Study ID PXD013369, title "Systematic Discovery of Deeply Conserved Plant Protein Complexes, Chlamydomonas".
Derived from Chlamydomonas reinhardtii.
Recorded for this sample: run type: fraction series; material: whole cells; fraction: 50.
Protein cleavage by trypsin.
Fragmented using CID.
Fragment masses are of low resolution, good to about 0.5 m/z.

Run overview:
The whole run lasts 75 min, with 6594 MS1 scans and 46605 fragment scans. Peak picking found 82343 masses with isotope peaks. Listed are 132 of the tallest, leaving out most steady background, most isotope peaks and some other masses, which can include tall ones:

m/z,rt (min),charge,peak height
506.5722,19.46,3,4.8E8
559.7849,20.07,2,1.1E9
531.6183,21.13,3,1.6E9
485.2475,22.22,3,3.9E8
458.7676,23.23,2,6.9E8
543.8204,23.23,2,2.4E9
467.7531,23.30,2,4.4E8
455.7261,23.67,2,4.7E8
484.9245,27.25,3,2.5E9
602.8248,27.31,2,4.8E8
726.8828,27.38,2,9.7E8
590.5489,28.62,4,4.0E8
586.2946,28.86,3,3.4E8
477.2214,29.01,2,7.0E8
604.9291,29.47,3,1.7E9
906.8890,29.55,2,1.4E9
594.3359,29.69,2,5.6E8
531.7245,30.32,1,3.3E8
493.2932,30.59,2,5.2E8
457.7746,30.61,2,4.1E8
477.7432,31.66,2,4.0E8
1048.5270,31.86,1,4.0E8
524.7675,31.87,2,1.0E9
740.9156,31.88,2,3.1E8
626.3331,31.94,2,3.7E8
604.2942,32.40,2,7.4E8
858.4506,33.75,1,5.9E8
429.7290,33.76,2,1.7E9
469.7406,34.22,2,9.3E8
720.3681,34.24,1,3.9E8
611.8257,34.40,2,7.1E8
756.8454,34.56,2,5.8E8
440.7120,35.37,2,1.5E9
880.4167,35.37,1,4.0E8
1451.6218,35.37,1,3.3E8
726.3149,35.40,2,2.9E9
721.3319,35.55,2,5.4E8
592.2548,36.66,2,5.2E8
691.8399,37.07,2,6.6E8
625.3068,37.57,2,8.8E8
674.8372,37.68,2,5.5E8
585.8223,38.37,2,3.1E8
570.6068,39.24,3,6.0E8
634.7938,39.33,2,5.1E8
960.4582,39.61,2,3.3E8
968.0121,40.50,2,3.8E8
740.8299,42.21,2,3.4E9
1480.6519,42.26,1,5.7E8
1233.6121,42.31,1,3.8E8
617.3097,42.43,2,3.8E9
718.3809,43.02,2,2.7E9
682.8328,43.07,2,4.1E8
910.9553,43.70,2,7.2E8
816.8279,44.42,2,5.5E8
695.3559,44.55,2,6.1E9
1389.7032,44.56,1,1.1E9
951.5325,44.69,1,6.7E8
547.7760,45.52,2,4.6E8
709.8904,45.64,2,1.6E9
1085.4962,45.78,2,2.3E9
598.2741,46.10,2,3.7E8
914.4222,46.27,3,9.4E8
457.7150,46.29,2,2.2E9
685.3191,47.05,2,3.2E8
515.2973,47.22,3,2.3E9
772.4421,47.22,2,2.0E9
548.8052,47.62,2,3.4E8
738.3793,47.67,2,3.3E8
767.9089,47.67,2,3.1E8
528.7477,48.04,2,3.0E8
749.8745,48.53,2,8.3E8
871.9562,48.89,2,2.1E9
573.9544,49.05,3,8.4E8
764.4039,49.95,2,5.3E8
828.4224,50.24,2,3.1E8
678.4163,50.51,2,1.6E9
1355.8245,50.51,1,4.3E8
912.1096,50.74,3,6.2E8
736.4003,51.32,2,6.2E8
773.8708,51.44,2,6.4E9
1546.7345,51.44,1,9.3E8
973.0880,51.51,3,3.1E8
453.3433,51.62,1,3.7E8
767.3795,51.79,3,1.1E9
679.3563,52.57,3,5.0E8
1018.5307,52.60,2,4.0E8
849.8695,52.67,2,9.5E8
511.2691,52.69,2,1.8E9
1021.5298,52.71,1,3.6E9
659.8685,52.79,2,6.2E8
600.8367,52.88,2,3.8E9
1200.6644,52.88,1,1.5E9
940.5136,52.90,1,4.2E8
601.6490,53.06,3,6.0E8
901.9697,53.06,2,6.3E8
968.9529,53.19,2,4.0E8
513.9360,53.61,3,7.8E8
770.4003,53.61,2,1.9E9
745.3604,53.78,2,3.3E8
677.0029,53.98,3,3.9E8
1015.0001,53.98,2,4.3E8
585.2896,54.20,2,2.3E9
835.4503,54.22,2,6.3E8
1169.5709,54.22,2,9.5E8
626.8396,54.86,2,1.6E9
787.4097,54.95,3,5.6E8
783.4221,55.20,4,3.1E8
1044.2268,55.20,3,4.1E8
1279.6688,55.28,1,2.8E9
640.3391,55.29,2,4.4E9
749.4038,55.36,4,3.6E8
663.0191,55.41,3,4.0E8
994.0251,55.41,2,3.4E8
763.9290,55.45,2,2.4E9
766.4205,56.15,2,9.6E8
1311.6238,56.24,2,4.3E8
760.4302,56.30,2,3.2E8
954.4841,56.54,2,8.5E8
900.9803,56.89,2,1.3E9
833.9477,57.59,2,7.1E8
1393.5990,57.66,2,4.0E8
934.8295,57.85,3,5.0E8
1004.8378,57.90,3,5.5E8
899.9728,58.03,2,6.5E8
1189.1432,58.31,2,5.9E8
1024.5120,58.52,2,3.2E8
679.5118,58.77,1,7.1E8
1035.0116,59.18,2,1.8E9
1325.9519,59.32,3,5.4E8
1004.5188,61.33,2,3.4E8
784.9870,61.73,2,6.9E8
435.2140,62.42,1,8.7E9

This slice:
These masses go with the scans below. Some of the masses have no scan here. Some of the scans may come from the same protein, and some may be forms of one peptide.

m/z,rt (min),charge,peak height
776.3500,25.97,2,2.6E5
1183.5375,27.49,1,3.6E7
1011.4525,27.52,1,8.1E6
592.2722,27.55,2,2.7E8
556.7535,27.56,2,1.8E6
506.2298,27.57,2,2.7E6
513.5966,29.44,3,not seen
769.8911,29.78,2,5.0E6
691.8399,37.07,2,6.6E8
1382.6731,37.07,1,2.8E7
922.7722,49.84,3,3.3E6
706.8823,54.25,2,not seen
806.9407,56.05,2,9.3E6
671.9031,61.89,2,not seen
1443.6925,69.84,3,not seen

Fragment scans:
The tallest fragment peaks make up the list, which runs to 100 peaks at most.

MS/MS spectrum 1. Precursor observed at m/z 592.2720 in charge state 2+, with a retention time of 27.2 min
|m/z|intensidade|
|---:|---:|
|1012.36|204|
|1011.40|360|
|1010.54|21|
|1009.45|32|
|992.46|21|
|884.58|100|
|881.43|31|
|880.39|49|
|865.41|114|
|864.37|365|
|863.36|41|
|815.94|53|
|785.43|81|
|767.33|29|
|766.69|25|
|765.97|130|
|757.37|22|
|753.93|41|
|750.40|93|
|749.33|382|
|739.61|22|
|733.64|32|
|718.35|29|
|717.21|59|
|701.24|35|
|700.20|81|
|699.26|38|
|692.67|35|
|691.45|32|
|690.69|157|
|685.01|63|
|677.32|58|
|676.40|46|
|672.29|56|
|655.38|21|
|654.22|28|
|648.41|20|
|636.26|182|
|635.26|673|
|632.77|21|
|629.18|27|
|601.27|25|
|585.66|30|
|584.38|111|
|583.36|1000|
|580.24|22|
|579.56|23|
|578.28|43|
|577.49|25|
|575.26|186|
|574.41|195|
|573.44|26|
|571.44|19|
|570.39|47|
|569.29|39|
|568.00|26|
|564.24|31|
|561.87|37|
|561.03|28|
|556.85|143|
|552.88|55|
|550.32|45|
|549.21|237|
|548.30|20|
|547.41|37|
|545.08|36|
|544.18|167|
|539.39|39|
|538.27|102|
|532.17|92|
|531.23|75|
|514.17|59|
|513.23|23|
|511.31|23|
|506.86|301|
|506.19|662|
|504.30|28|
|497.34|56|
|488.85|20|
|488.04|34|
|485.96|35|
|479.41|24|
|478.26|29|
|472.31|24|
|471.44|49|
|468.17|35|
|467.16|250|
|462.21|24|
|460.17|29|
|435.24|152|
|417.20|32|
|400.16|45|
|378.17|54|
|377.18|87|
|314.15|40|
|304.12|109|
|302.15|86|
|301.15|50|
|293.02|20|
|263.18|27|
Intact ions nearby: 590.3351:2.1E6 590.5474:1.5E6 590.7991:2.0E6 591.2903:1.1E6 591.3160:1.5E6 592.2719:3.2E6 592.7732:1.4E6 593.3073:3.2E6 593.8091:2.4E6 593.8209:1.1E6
Peak identities:
y2	304.12
y3	467.16
y4	538.27
y5	635.26
y6	749.33
y7	864.37
y8	1011.40
y8²⁺	506.19
y9²⁺	556.85
b4	435.24
b5	549.21
b7	717.21
b8	880.39
b9	1009.45
b3-H2O	302.15
b4-H2O	417.20
b5-H2O	531.23
b5-NH3	532.17
b7-H2O	699.26
b7-NH3	700.20
b8-NH3	863.36
b9-NH3	992.46
p-H2O²⁺	583.36
y3+i	468.17
y4+i	539.39
b5+i	550.32
y5+i	636.26
b7-NH3+i	701.24
b7+i	718.35
y6+i	750.40
y7+i	865.41
b8+i	881.43
b9+i	1010.54
y8+i	1012.36
Candidate: ATFDNPAYER - 99%

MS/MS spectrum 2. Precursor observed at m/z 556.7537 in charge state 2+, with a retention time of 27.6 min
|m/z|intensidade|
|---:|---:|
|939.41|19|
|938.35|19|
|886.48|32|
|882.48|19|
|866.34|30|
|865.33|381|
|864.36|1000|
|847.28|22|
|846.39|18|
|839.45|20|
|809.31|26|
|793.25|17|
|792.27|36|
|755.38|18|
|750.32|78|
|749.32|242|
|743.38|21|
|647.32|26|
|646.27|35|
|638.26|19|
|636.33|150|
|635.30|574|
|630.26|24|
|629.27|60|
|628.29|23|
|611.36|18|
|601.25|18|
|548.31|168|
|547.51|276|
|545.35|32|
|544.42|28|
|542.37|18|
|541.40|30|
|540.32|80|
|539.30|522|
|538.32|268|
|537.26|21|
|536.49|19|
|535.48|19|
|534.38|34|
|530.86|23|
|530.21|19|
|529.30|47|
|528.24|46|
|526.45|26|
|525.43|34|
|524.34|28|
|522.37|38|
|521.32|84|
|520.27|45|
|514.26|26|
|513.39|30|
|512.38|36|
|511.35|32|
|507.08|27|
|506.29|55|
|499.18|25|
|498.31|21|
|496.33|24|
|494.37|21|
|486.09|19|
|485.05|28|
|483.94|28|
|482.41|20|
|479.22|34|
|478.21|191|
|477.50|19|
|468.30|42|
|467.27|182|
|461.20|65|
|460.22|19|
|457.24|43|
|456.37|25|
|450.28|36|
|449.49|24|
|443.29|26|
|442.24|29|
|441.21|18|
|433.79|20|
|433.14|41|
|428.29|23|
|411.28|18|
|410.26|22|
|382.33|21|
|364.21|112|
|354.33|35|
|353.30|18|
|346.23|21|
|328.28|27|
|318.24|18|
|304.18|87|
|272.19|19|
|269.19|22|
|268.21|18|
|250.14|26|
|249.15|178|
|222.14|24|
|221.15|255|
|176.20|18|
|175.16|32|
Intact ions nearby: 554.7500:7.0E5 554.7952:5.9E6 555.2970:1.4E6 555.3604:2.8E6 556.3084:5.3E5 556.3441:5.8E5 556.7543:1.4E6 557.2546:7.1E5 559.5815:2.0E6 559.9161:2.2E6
Compared with scan 1, the neutral mass is about 71.04 Da lighter. The two peak together, so the shorter may have broken off the longer in the ion source. Recurring here: scan 1's y2, y3, y4, y5, y6 and y7. Shifted by that mass: scan 1's b4 to 364.21 (b3 here), b5 to 478.21 (b4 here), b7 to 646.27 (b6 here), b8 to 809.31 (b7 here).
Peak identities:
y1	175.16
y2	304.18
y3	467.27
y4	538.32
y5	635.30
y6	749.32
y7	864.36
b2	249.15
b3	364.21
b4	478.21
b6	646.27
b7	809.31
y4-H2O	520.27
y4-NH3	521.32
b3-H2O	346.23
b4-NH3	461.20
b6-H2O	628.29
b6-NH3	629.27
a2	221.15
y3+i	468.30
b4+i	479.22
y4-NH3+i	522.37
b6-NH3+i	630.26
y5+i	636.33
y6+i	750.32
y7+i	865.33
Candidate: TFDNPAYER - 99%

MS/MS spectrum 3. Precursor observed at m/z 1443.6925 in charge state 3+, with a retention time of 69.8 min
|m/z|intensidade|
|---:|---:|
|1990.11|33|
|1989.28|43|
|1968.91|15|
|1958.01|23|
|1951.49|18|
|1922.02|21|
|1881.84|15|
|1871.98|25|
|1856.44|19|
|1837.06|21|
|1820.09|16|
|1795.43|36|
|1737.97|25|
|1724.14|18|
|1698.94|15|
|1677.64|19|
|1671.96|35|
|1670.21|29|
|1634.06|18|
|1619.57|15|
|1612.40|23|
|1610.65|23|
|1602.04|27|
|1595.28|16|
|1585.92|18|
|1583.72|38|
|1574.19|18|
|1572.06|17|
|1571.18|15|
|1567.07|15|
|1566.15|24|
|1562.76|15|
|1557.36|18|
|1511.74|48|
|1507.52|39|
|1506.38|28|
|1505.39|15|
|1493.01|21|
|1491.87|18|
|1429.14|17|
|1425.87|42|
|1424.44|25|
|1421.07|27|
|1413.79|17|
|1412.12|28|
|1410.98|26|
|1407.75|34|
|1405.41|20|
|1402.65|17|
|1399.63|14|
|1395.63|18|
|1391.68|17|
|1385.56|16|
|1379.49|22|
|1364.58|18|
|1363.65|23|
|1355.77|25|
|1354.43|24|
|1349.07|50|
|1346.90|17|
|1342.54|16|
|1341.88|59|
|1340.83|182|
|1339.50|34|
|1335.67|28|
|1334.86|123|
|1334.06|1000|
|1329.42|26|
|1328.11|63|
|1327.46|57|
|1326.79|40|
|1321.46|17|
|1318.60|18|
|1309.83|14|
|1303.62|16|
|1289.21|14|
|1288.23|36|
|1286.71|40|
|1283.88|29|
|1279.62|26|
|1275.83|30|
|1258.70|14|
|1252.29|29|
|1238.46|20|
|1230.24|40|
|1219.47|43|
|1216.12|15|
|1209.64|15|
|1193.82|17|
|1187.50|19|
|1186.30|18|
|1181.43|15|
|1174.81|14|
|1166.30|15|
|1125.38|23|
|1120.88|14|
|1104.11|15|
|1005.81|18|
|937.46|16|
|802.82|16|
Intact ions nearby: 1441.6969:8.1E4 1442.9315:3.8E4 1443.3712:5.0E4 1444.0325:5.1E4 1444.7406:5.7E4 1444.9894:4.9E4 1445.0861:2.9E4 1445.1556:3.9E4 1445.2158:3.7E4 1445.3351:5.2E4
Peak identities: nothing assigned
Candidate: none found

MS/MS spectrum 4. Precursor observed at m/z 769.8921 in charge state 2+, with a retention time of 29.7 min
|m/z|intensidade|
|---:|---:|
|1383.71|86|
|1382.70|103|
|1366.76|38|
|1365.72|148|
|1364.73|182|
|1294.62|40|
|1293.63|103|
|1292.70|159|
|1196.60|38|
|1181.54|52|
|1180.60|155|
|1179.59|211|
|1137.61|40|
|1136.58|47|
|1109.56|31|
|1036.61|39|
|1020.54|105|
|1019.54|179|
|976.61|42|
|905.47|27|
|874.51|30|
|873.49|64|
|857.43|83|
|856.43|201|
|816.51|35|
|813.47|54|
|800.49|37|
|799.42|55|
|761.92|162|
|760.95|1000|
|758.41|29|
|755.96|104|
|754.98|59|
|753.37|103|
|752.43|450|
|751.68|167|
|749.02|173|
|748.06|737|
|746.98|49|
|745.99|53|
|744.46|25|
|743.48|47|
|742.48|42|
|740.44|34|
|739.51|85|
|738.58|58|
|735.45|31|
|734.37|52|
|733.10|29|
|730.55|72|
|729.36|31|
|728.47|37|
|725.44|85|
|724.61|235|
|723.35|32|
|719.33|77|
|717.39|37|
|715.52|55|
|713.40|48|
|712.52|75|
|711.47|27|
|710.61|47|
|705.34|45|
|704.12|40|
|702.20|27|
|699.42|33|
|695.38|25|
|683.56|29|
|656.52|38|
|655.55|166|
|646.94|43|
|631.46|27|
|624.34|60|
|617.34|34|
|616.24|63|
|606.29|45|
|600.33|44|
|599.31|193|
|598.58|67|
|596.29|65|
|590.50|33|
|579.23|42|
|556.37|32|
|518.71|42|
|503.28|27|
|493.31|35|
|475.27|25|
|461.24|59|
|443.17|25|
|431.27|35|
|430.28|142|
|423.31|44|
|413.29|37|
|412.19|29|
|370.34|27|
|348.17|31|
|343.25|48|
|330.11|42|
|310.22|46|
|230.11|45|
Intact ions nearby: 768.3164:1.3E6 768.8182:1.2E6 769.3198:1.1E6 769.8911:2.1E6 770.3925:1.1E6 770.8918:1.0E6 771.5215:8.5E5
Peak identities:
y3	430.28
y5	616.24
y7	816.51
y8	873.49
y9	1036.61
y10	1196.60
y11²⁺	655.55
b2	230.11
b3	343.25
b4	503.28
b6	723.35
b10	1109.56
b12	1364.73
y3-NH3	413.29
y7-NH3	799.42
y8-NH3	856.43
y9-NH3	1019.54
y10-NH3	1179.59
y11-NH3	1292.70
b6-H2O	705.34
b8-H2O	905.47
a4	475.27
p-H2O²⁺	760.95
y3+i	431.27
y7-NH3+i	800.49
y8-NH3+i	857.43
y8+i	874.51
y9-NH3+i	1020.54
y10-NH3+i	1180.60
y11-NH3+i	1293.63
b12+i	1365.72
Candidate: TQIC(cam)YGSIGEVRR - 99%

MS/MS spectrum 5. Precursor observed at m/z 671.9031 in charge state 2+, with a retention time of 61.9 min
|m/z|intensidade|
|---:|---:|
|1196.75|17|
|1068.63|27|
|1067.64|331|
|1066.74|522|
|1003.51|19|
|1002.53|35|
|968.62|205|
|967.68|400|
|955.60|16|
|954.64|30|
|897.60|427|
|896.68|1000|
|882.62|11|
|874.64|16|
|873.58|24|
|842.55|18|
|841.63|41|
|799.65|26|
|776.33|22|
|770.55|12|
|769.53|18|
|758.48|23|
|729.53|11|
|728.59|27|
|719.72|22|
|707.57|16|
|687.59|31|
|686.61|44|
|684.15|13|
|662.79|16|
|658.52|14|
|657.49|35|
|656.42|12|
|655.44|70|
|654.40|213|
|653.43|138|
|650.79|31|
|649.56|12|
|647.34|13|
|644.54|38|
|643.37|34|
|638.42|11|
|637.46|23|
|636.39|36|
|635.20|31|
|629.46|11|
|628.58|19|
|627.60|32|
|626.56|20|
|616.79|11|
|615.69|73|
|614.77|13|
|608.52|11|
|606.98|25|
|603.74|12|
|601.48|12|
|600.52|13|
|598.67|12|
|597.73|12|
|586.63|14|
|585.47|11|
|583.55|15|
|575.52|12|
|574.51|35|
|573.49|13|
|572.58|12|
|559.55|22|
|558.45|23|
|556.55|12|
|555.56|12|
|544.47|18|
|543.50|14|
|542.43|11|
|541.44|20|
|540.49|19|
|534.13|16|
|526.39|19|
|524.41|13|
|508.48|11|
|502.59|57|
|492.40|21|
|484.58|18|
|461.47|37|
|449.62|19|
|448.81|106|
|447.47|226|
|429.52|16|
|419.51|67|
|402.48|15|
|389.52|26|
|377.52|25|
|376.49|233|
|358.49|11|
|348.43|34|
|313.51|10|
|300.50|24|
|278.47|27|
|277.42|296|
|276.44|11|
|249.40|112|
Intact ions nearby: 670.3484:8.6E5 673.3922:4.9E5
Peak identities:
y3	389.52
y4	502.59
y5	615.69
y6	686.61
y7	799.65
y8	896.68
y8²⁺	448.81
y9	967.68
y10	1066.74
b2	277.42
b3	376.49
b4	447.47
b6	657.49
b7	728.59
b8	841.63
b9	954.64
a2	249.40
a3	348.43
a4	419.51
b3+i	377.52
y5+i	616.79
b6+i	658.52
b7+i	729.53
b8+i	842.55
y8+i	897.60
b9+i	955.60
y9+i	968.62
y10+i	1067.64
Candidate: FEVAPLALLIEK - 99%

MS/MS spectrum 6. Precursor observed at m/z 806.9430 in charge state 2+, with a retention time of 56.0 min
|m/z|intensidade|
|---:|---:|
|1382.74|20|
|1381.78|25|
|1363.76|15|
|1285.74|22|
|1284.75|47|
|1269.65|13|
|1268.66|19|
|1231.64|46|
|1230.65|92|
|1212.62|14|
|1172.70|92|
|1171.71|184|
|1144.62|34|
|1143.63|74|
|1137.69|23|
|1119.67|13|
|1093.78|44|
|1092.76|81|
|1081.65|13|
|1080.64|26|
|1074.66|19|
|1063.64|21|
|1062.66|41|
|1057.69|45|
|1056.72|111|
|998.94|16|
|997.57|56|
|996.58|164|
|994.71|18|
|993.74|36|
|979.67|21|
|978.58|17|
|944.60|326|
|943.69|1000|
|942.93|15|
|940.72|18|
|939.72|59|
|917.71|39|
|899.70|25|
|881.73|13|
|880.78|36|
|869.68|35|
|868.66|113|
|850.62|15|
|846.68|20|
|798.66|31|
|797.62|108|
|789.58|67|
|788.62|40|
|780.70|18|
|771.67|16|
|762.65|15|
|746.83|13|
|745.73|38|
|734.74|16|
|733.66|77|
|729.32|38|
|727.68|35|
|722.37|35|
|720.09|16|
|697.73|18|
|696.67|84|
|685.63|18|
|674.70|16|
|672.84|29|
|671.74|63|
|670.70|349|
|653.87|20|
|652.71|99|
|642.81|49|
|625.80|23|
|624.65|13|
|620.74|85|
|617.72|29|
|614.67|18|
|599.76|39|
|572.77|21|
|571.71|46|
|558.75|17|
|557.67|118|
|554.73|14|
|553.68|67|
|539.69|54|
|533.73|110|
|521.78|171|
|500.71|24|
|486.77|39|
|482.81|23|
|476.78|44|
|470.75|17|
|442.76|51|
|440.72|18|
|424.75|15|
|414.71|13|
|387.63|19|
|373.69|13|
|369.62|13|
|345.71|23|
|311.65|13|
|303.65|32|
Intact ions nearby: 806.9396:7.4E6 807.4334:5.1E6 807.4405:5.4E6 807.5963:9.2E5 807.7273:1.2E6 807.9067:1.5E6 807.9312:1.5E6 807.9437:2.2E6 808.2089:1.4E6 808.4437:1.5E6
Peak identities:
y5	620.74
y6	733.66
y7	846.68
y8	943.69
y9	1056.72
y10	1171.71
b6	557.67
b7	670.70
b9	880.78
b10	993.74
b11	1092.76
b7-H2O	652.71
b6+i	558.75
b7-H2O+i	653.87
b7+i	671.74
y6+i	734.74
b9+i	881.73
y8+i	944.60
b10+i	994.71
y9+i	1057.69
b11+i	1093.78
y10+i	1172.70
Candidate: AVSALDIPILVCDQR - 99%

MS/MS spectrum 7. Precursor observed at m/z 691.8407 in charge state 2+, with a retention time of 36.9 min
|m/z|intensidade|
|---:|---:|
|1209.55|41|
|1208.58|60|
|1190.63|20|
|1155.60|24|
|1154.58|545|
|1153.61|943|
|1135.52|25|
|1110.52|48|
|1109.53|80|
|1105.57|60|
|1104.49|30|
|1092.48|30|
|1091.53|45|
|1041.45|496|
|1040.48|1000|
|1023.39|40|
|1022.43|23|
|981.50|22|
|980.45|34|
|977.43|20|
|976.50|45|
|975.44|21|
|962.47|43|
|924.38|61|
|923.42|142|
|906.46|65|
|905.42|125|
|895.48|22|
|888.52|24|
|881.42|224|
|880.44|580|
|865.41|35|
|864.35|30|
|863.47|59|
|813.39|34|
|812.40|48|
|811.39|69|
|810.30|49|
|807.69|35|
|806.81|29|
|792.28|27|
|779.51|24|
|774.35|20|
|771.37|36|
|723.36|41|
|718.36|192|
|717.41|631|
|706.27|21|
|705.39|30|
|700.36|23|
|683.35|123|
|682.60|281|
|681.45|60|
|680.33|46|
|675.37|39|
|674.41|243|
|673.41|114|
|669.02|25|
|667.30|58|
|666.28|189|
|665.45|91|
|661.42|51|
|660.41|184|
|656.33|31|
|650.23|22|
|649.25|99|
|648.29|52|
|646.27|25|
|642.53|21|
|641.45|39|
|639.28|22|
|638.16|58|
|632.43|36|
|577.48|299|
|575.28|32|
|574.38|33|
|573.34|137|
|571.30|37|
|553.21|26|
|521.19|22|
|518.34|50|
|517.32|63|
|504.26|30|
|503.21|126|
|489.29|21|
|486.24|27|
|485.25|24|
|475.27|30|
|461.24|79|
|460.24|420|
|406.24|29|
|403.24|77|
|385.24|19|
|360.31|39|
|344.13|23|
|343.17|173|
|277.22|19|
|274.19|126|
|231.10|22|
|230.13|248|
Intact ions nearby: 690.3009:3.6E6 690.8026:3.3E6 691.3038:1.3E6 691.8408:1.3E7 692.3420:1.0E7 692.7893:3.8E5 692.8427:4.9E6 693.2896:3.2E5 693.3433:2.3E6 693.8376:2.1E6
Relative to scan 4, the neutral mass is about 156.10 Da lighter. Shared peaks include scan 4's b2, b3, b4, b6 and b10. Moved by the same mass: that scan's b12 to 1208.58 (b11 here), y3 to 274.19 (y2 here), y5 to 460.24 (y4 here), y7 to 660.41 (y6 here), y8 to 717.41 (y7 here).
Peak identities:
y2	274.19
y3	403.24
y4	460.24
y5	573.34
y6	660.41
y7	717.41
y8	880.44
y9	1040.48
y10	1153.61
y10²⁺	577.48
b2	230.13
b3	343.17
b4	503.21
b5	666.28
b6	723.36
b7	810.30
b8	923.42
b9	980.45
b10	1109.53
b11	1208.58
y3-H2O	385.24
y7-NH3	700.36
y8-NH3	863.47
y9-H2O	1022.43
y10-H2O	1135.52
b4-H2O	485.25
b4-NH3	486.24
b5-H2O	648.29
b5-NH3	649.25
b6-H2O	705.39
b7-H2O	792.28
b8-H2O	905.42
b9-H2O	962.47
b10-H2O	1091.53
b11-H2O	1190.63
a4	475.27
a8	895.48
p-H2O²⁺	682.60
y4+i	461.24
b4+i	504.26
y5+i	574.38
b5-NH3+i	650.23
y6+i	661.42
b5+i	667.30
y7+i	718.36
y8-NH3+i	864.35
y8+i	881.42
b8+i	924.38
b9+i	981.50
y9+i	1041.45
b10+i	1110.52
y10+i	1154.58
b11+i	1209.55
Candidate: TQIC(cam)YGSIGEVR - 99%

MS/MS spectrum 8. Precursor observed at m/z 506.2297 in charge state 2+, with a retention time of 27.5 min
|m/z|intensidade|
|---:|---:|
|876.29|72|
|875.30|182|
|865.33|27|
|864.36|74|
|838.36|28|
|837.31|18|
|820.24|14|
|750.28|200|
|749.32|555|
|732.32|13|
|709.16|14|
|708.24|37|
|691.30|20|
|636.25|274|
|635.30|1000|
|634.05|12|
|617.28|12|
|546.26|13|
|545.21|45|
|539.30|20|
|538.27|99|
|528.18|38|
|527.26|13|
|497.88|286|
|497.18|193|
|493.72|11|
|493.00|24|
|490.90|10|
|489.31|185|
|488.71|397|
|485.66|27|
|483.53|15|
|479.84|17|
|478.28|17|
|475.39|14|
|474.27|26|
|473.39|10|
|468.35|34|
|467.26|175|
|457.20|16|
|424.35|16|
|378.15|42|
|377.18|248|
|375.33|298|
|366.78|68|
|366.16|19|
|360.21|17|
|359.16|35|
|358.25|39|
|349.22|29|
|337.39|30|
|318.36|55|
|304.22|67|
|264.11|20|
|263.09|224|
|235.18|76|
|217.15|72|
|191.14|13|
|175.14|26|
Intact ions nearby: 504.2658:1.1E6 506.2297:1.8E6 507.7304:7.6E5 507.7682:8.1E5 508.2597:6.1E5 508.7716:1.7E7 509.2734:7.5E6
Compared with scan 2, the neutral mass is about 101.05 Da lighter. The two peak together, so the shorter may have broken off the longer in the ion source. Recurring here: that scan's y1, y2, y3, y4, y5, y6 and y7. Shifted by that mass: that scan's b3 to 263.09 (b2 here), b4 to 377.18 (b3 here), b6 to 545.21 (b5 here), b7 to 708.24 (b6 here).
Peak identities:
y1	175.14
y2	304.22
y3	467.26
y4	538.27
y5	635.30
y5²⁺	318.36
y6	749.32
y6²⁺	375.33
y7	864.36
b2	263.09
b3	377.18
b4	474.27
b5	545.21
b6	708.24
b7	837.31
b5-NH3	528.18
a2	235.18
a3	349.22
p-H2O²⁺	497.18
b3+i	378.15
y3+i	468.35
y4+i	539.30
b5+i	546.26
y5+i	636.25
b6+i	709.16
y6+i	750.28
y7+i	865.33
Candidate: FDNPAYER - 99%

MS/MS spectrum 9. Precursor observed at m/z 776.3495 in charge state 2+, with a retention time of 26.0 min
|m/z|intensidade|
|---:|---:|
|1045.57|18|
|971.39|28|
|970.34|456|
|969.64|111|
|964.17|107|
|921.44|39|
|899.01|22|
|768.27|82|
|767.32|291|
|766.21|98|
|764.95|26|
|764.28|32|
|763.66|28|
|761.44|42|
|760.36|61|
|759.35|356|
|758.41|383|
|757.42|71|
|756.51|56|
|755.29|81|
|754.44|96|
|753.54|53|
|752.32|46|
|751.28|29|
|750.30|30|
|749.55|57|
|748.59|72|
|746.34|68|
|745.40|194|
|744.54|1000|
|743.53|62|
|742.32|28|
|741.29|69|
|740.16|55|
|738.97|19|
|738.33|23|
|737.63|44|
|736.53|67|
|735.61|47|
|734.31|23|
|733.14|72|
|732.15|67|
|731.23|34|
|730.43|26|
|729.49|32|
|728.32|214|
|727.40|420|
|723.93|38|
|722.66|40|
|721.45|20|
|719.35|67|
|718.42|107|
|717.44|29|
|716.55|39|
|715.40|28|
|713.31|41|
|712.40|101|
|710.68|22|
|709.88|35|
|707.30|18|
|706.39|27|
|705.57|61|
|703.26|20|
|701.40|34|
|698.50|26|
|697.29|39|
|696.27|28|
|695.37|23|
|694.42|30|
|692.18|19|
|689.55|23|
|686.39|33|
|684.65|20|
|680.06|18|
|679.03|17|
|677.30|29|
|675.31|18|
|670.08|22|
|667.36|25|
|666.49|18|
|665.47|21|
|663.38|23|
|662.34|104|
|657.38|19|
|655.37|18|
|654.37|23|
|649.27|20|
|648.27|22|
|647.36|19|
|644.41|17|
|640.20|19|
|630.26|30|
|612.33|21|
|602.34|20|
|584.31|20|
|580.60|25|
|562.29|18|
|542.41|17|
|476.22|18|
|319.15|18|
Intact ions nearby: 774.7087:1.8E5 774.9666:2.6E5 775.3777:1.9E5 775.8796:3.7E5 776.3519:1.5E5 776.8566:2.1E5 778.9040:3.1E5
Peak identities:
y6-H2O	662.34
a5	697.29
p-H2O²⁺	767.32
Candidate: RFEEYM(ox)YGTSPR - 90%

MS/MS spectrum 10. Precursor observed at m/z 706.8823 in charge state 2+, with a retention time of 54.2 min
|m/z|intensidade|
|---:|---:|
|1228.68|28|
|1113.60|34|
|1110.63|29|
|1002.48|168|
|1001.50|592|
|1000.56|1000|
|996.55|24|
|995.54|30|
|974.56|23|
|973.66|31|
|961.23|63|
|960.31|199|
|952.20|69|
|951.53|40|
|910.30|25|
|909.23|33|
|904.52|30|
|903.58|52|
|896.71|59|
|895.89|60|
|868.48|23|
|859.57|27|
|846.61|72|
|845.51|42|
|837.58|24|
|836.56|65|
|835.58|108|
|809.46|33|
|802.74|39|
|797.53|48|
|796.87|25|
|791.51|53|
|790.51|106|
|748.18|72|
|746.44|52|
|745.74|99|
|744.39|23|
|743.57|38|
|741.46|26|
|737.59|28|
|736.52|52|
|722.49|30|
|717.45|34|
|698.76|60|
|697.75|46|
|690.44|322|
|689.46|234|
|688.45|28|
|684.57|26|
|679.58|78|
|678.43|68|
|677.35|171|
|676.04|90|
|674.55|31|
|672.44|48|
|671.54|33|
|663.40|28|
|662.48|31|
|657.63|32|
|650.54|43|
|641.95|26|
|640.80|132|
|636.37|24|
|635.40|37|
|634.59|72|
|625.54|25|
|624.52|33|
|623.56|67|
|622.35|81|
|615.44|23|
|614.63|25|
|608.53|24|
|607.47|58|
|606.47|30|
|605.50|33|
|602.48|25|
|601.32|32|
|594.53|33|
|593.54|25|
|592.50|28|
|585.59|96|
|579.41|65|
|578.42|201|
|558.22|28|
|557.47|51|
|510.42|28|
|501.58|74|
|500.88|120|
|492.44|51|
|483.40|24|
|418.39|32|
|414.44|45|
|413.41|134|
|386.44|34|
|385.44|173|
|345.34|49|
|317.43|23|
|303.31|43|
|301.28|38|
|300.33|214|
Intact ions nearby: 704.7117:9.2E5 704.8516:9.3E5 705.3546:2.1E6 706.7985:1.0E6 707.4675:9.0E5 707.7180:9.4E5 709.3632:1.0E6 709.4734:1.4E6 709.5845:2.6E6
Peak identities:
y2	303.31
y3	418.39
y4	578.42
y5	677.35
y6	790.51
y7	903.58
y8	1000.56
y8²⁺	500.88
y10	1228.68
b3	300.33
b4	413.41
b5	510.42
b7	736.52
b8	835.58
b9	995.54
b10	1110.63
b5-H2O	492.44
b6-H2O	605.50
a4	385.44
b4+i	414.44
y4+i	579.41
y5+i	678.43
b7+i	737.59
y6+i	791.51
b8+i	836.56
y7+i	904.52
b9+i	996.55
y8+i	1001.50
Candidate: ALDIPILVC(cam)DQR - 99%

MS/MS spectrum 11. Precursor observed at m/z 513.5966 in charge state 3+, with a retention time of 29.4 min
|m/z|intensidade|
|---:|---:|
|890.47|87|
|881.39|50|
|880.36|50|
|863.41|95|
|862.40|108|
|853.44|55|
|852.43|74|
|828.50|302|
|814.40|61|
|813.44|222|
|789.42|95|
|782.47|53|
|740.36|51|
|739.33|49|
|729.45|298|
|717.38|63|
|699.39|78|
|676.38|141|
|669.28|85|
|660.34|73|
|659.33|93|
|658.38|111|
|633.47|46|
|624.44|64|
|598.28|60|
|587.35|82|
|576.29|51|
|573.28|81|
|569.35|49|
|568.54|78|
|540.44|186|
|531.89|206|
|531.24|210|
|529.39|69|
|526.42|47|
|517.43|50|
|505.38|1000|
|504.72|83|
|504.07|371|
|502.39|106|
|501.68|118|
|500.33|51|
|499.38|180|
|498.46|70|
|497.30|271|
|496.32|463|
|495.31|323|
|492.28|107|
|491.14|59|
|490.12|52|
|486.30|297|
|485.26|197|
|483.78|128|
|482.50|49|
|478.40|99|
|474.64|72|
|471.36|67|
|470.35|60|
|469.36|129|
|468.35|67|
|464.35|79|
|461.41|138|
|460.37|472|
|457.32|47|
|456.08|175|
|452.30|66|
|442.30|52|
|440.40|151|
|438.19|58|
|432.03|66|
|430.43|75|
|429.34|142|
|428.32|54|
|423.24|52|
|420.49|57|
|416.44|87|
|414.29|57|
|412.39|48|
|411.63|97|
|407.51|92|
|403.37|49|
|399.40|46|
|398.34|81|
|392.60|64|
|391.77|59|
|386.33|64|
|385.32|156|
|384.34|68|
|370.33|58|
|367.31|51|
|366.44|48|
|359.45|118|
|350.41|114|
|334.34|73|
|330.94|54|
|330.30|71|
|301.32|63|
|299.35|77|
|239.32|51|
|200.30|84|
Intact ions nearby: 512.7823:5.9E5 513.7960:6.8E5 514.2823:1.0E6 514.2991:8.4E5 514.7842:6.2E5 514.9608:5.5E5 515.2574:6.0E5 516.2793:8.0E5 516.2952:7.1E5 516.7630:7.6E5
Against scan 7, the neutral mass is about 156.10 Da heavier. Recurring here: that scan's y4, y5, y7 and y8. Shifted by that mass: that scan's b3 to 499.38 (b4 here).
Peak identities:
y4	460.37
y5	573.28
y7	717.38
y7²⁺	359.45
y8	880.36
b4	499.38
b6²⁺	411.63
b7²⁺	440.40
b8²⁺	483.78
b9²⁺	540.44
y3-H2O	385.32
y4+i	461.41
b4+i	500.33
Candidate: RTQIC(cam)YGSIGEVR - 99%

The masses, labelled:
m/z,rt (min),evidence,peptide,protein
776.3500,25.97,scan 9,RFEEYM(ox)YGTSPR,CSBP
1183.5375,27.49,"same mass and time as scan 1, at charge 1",ATFDNPAYER,CSBP
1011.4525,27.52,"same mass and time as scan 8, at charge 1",FDNPAYER,CSBP
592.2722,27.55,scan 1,ATFDNPAYER,CSBP
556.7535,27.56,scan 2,TFDNPAYER,CSBP
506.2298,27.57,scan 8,FDNPAYER,CSBP
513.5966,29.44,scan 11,RTQIC(cam)YGSIGEVR,CSBP
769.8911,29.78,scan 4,TQIC(cam)YGSIGEVRR,CSBP
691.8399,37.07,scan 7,TQIC(cam)YGSIGEVR,CSBP
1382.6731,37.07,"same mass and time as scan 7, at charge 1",TQIC(cam)YGSIGEVR,CSBP
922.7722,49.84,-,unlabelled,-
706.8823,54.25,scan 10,ALDIPILVC(cam)DQR,CSBP
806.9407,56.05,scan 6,AVSALDIPILVCDQR,CSBP
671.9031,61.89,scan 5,FEVAPLALLIEK,CSBP
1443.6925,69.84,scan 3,unlabelled,-

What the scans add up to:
- Scans 1, 2, 4, 5, 6, 7, 8, 9, 10 and 11: 10 peptides of Sedoheptulose-1,7-bisphosphatase, chloroplastic (CSBP, P46284). These scans cover residues 264-273, 322-333 and 344-382 of its 389 residues.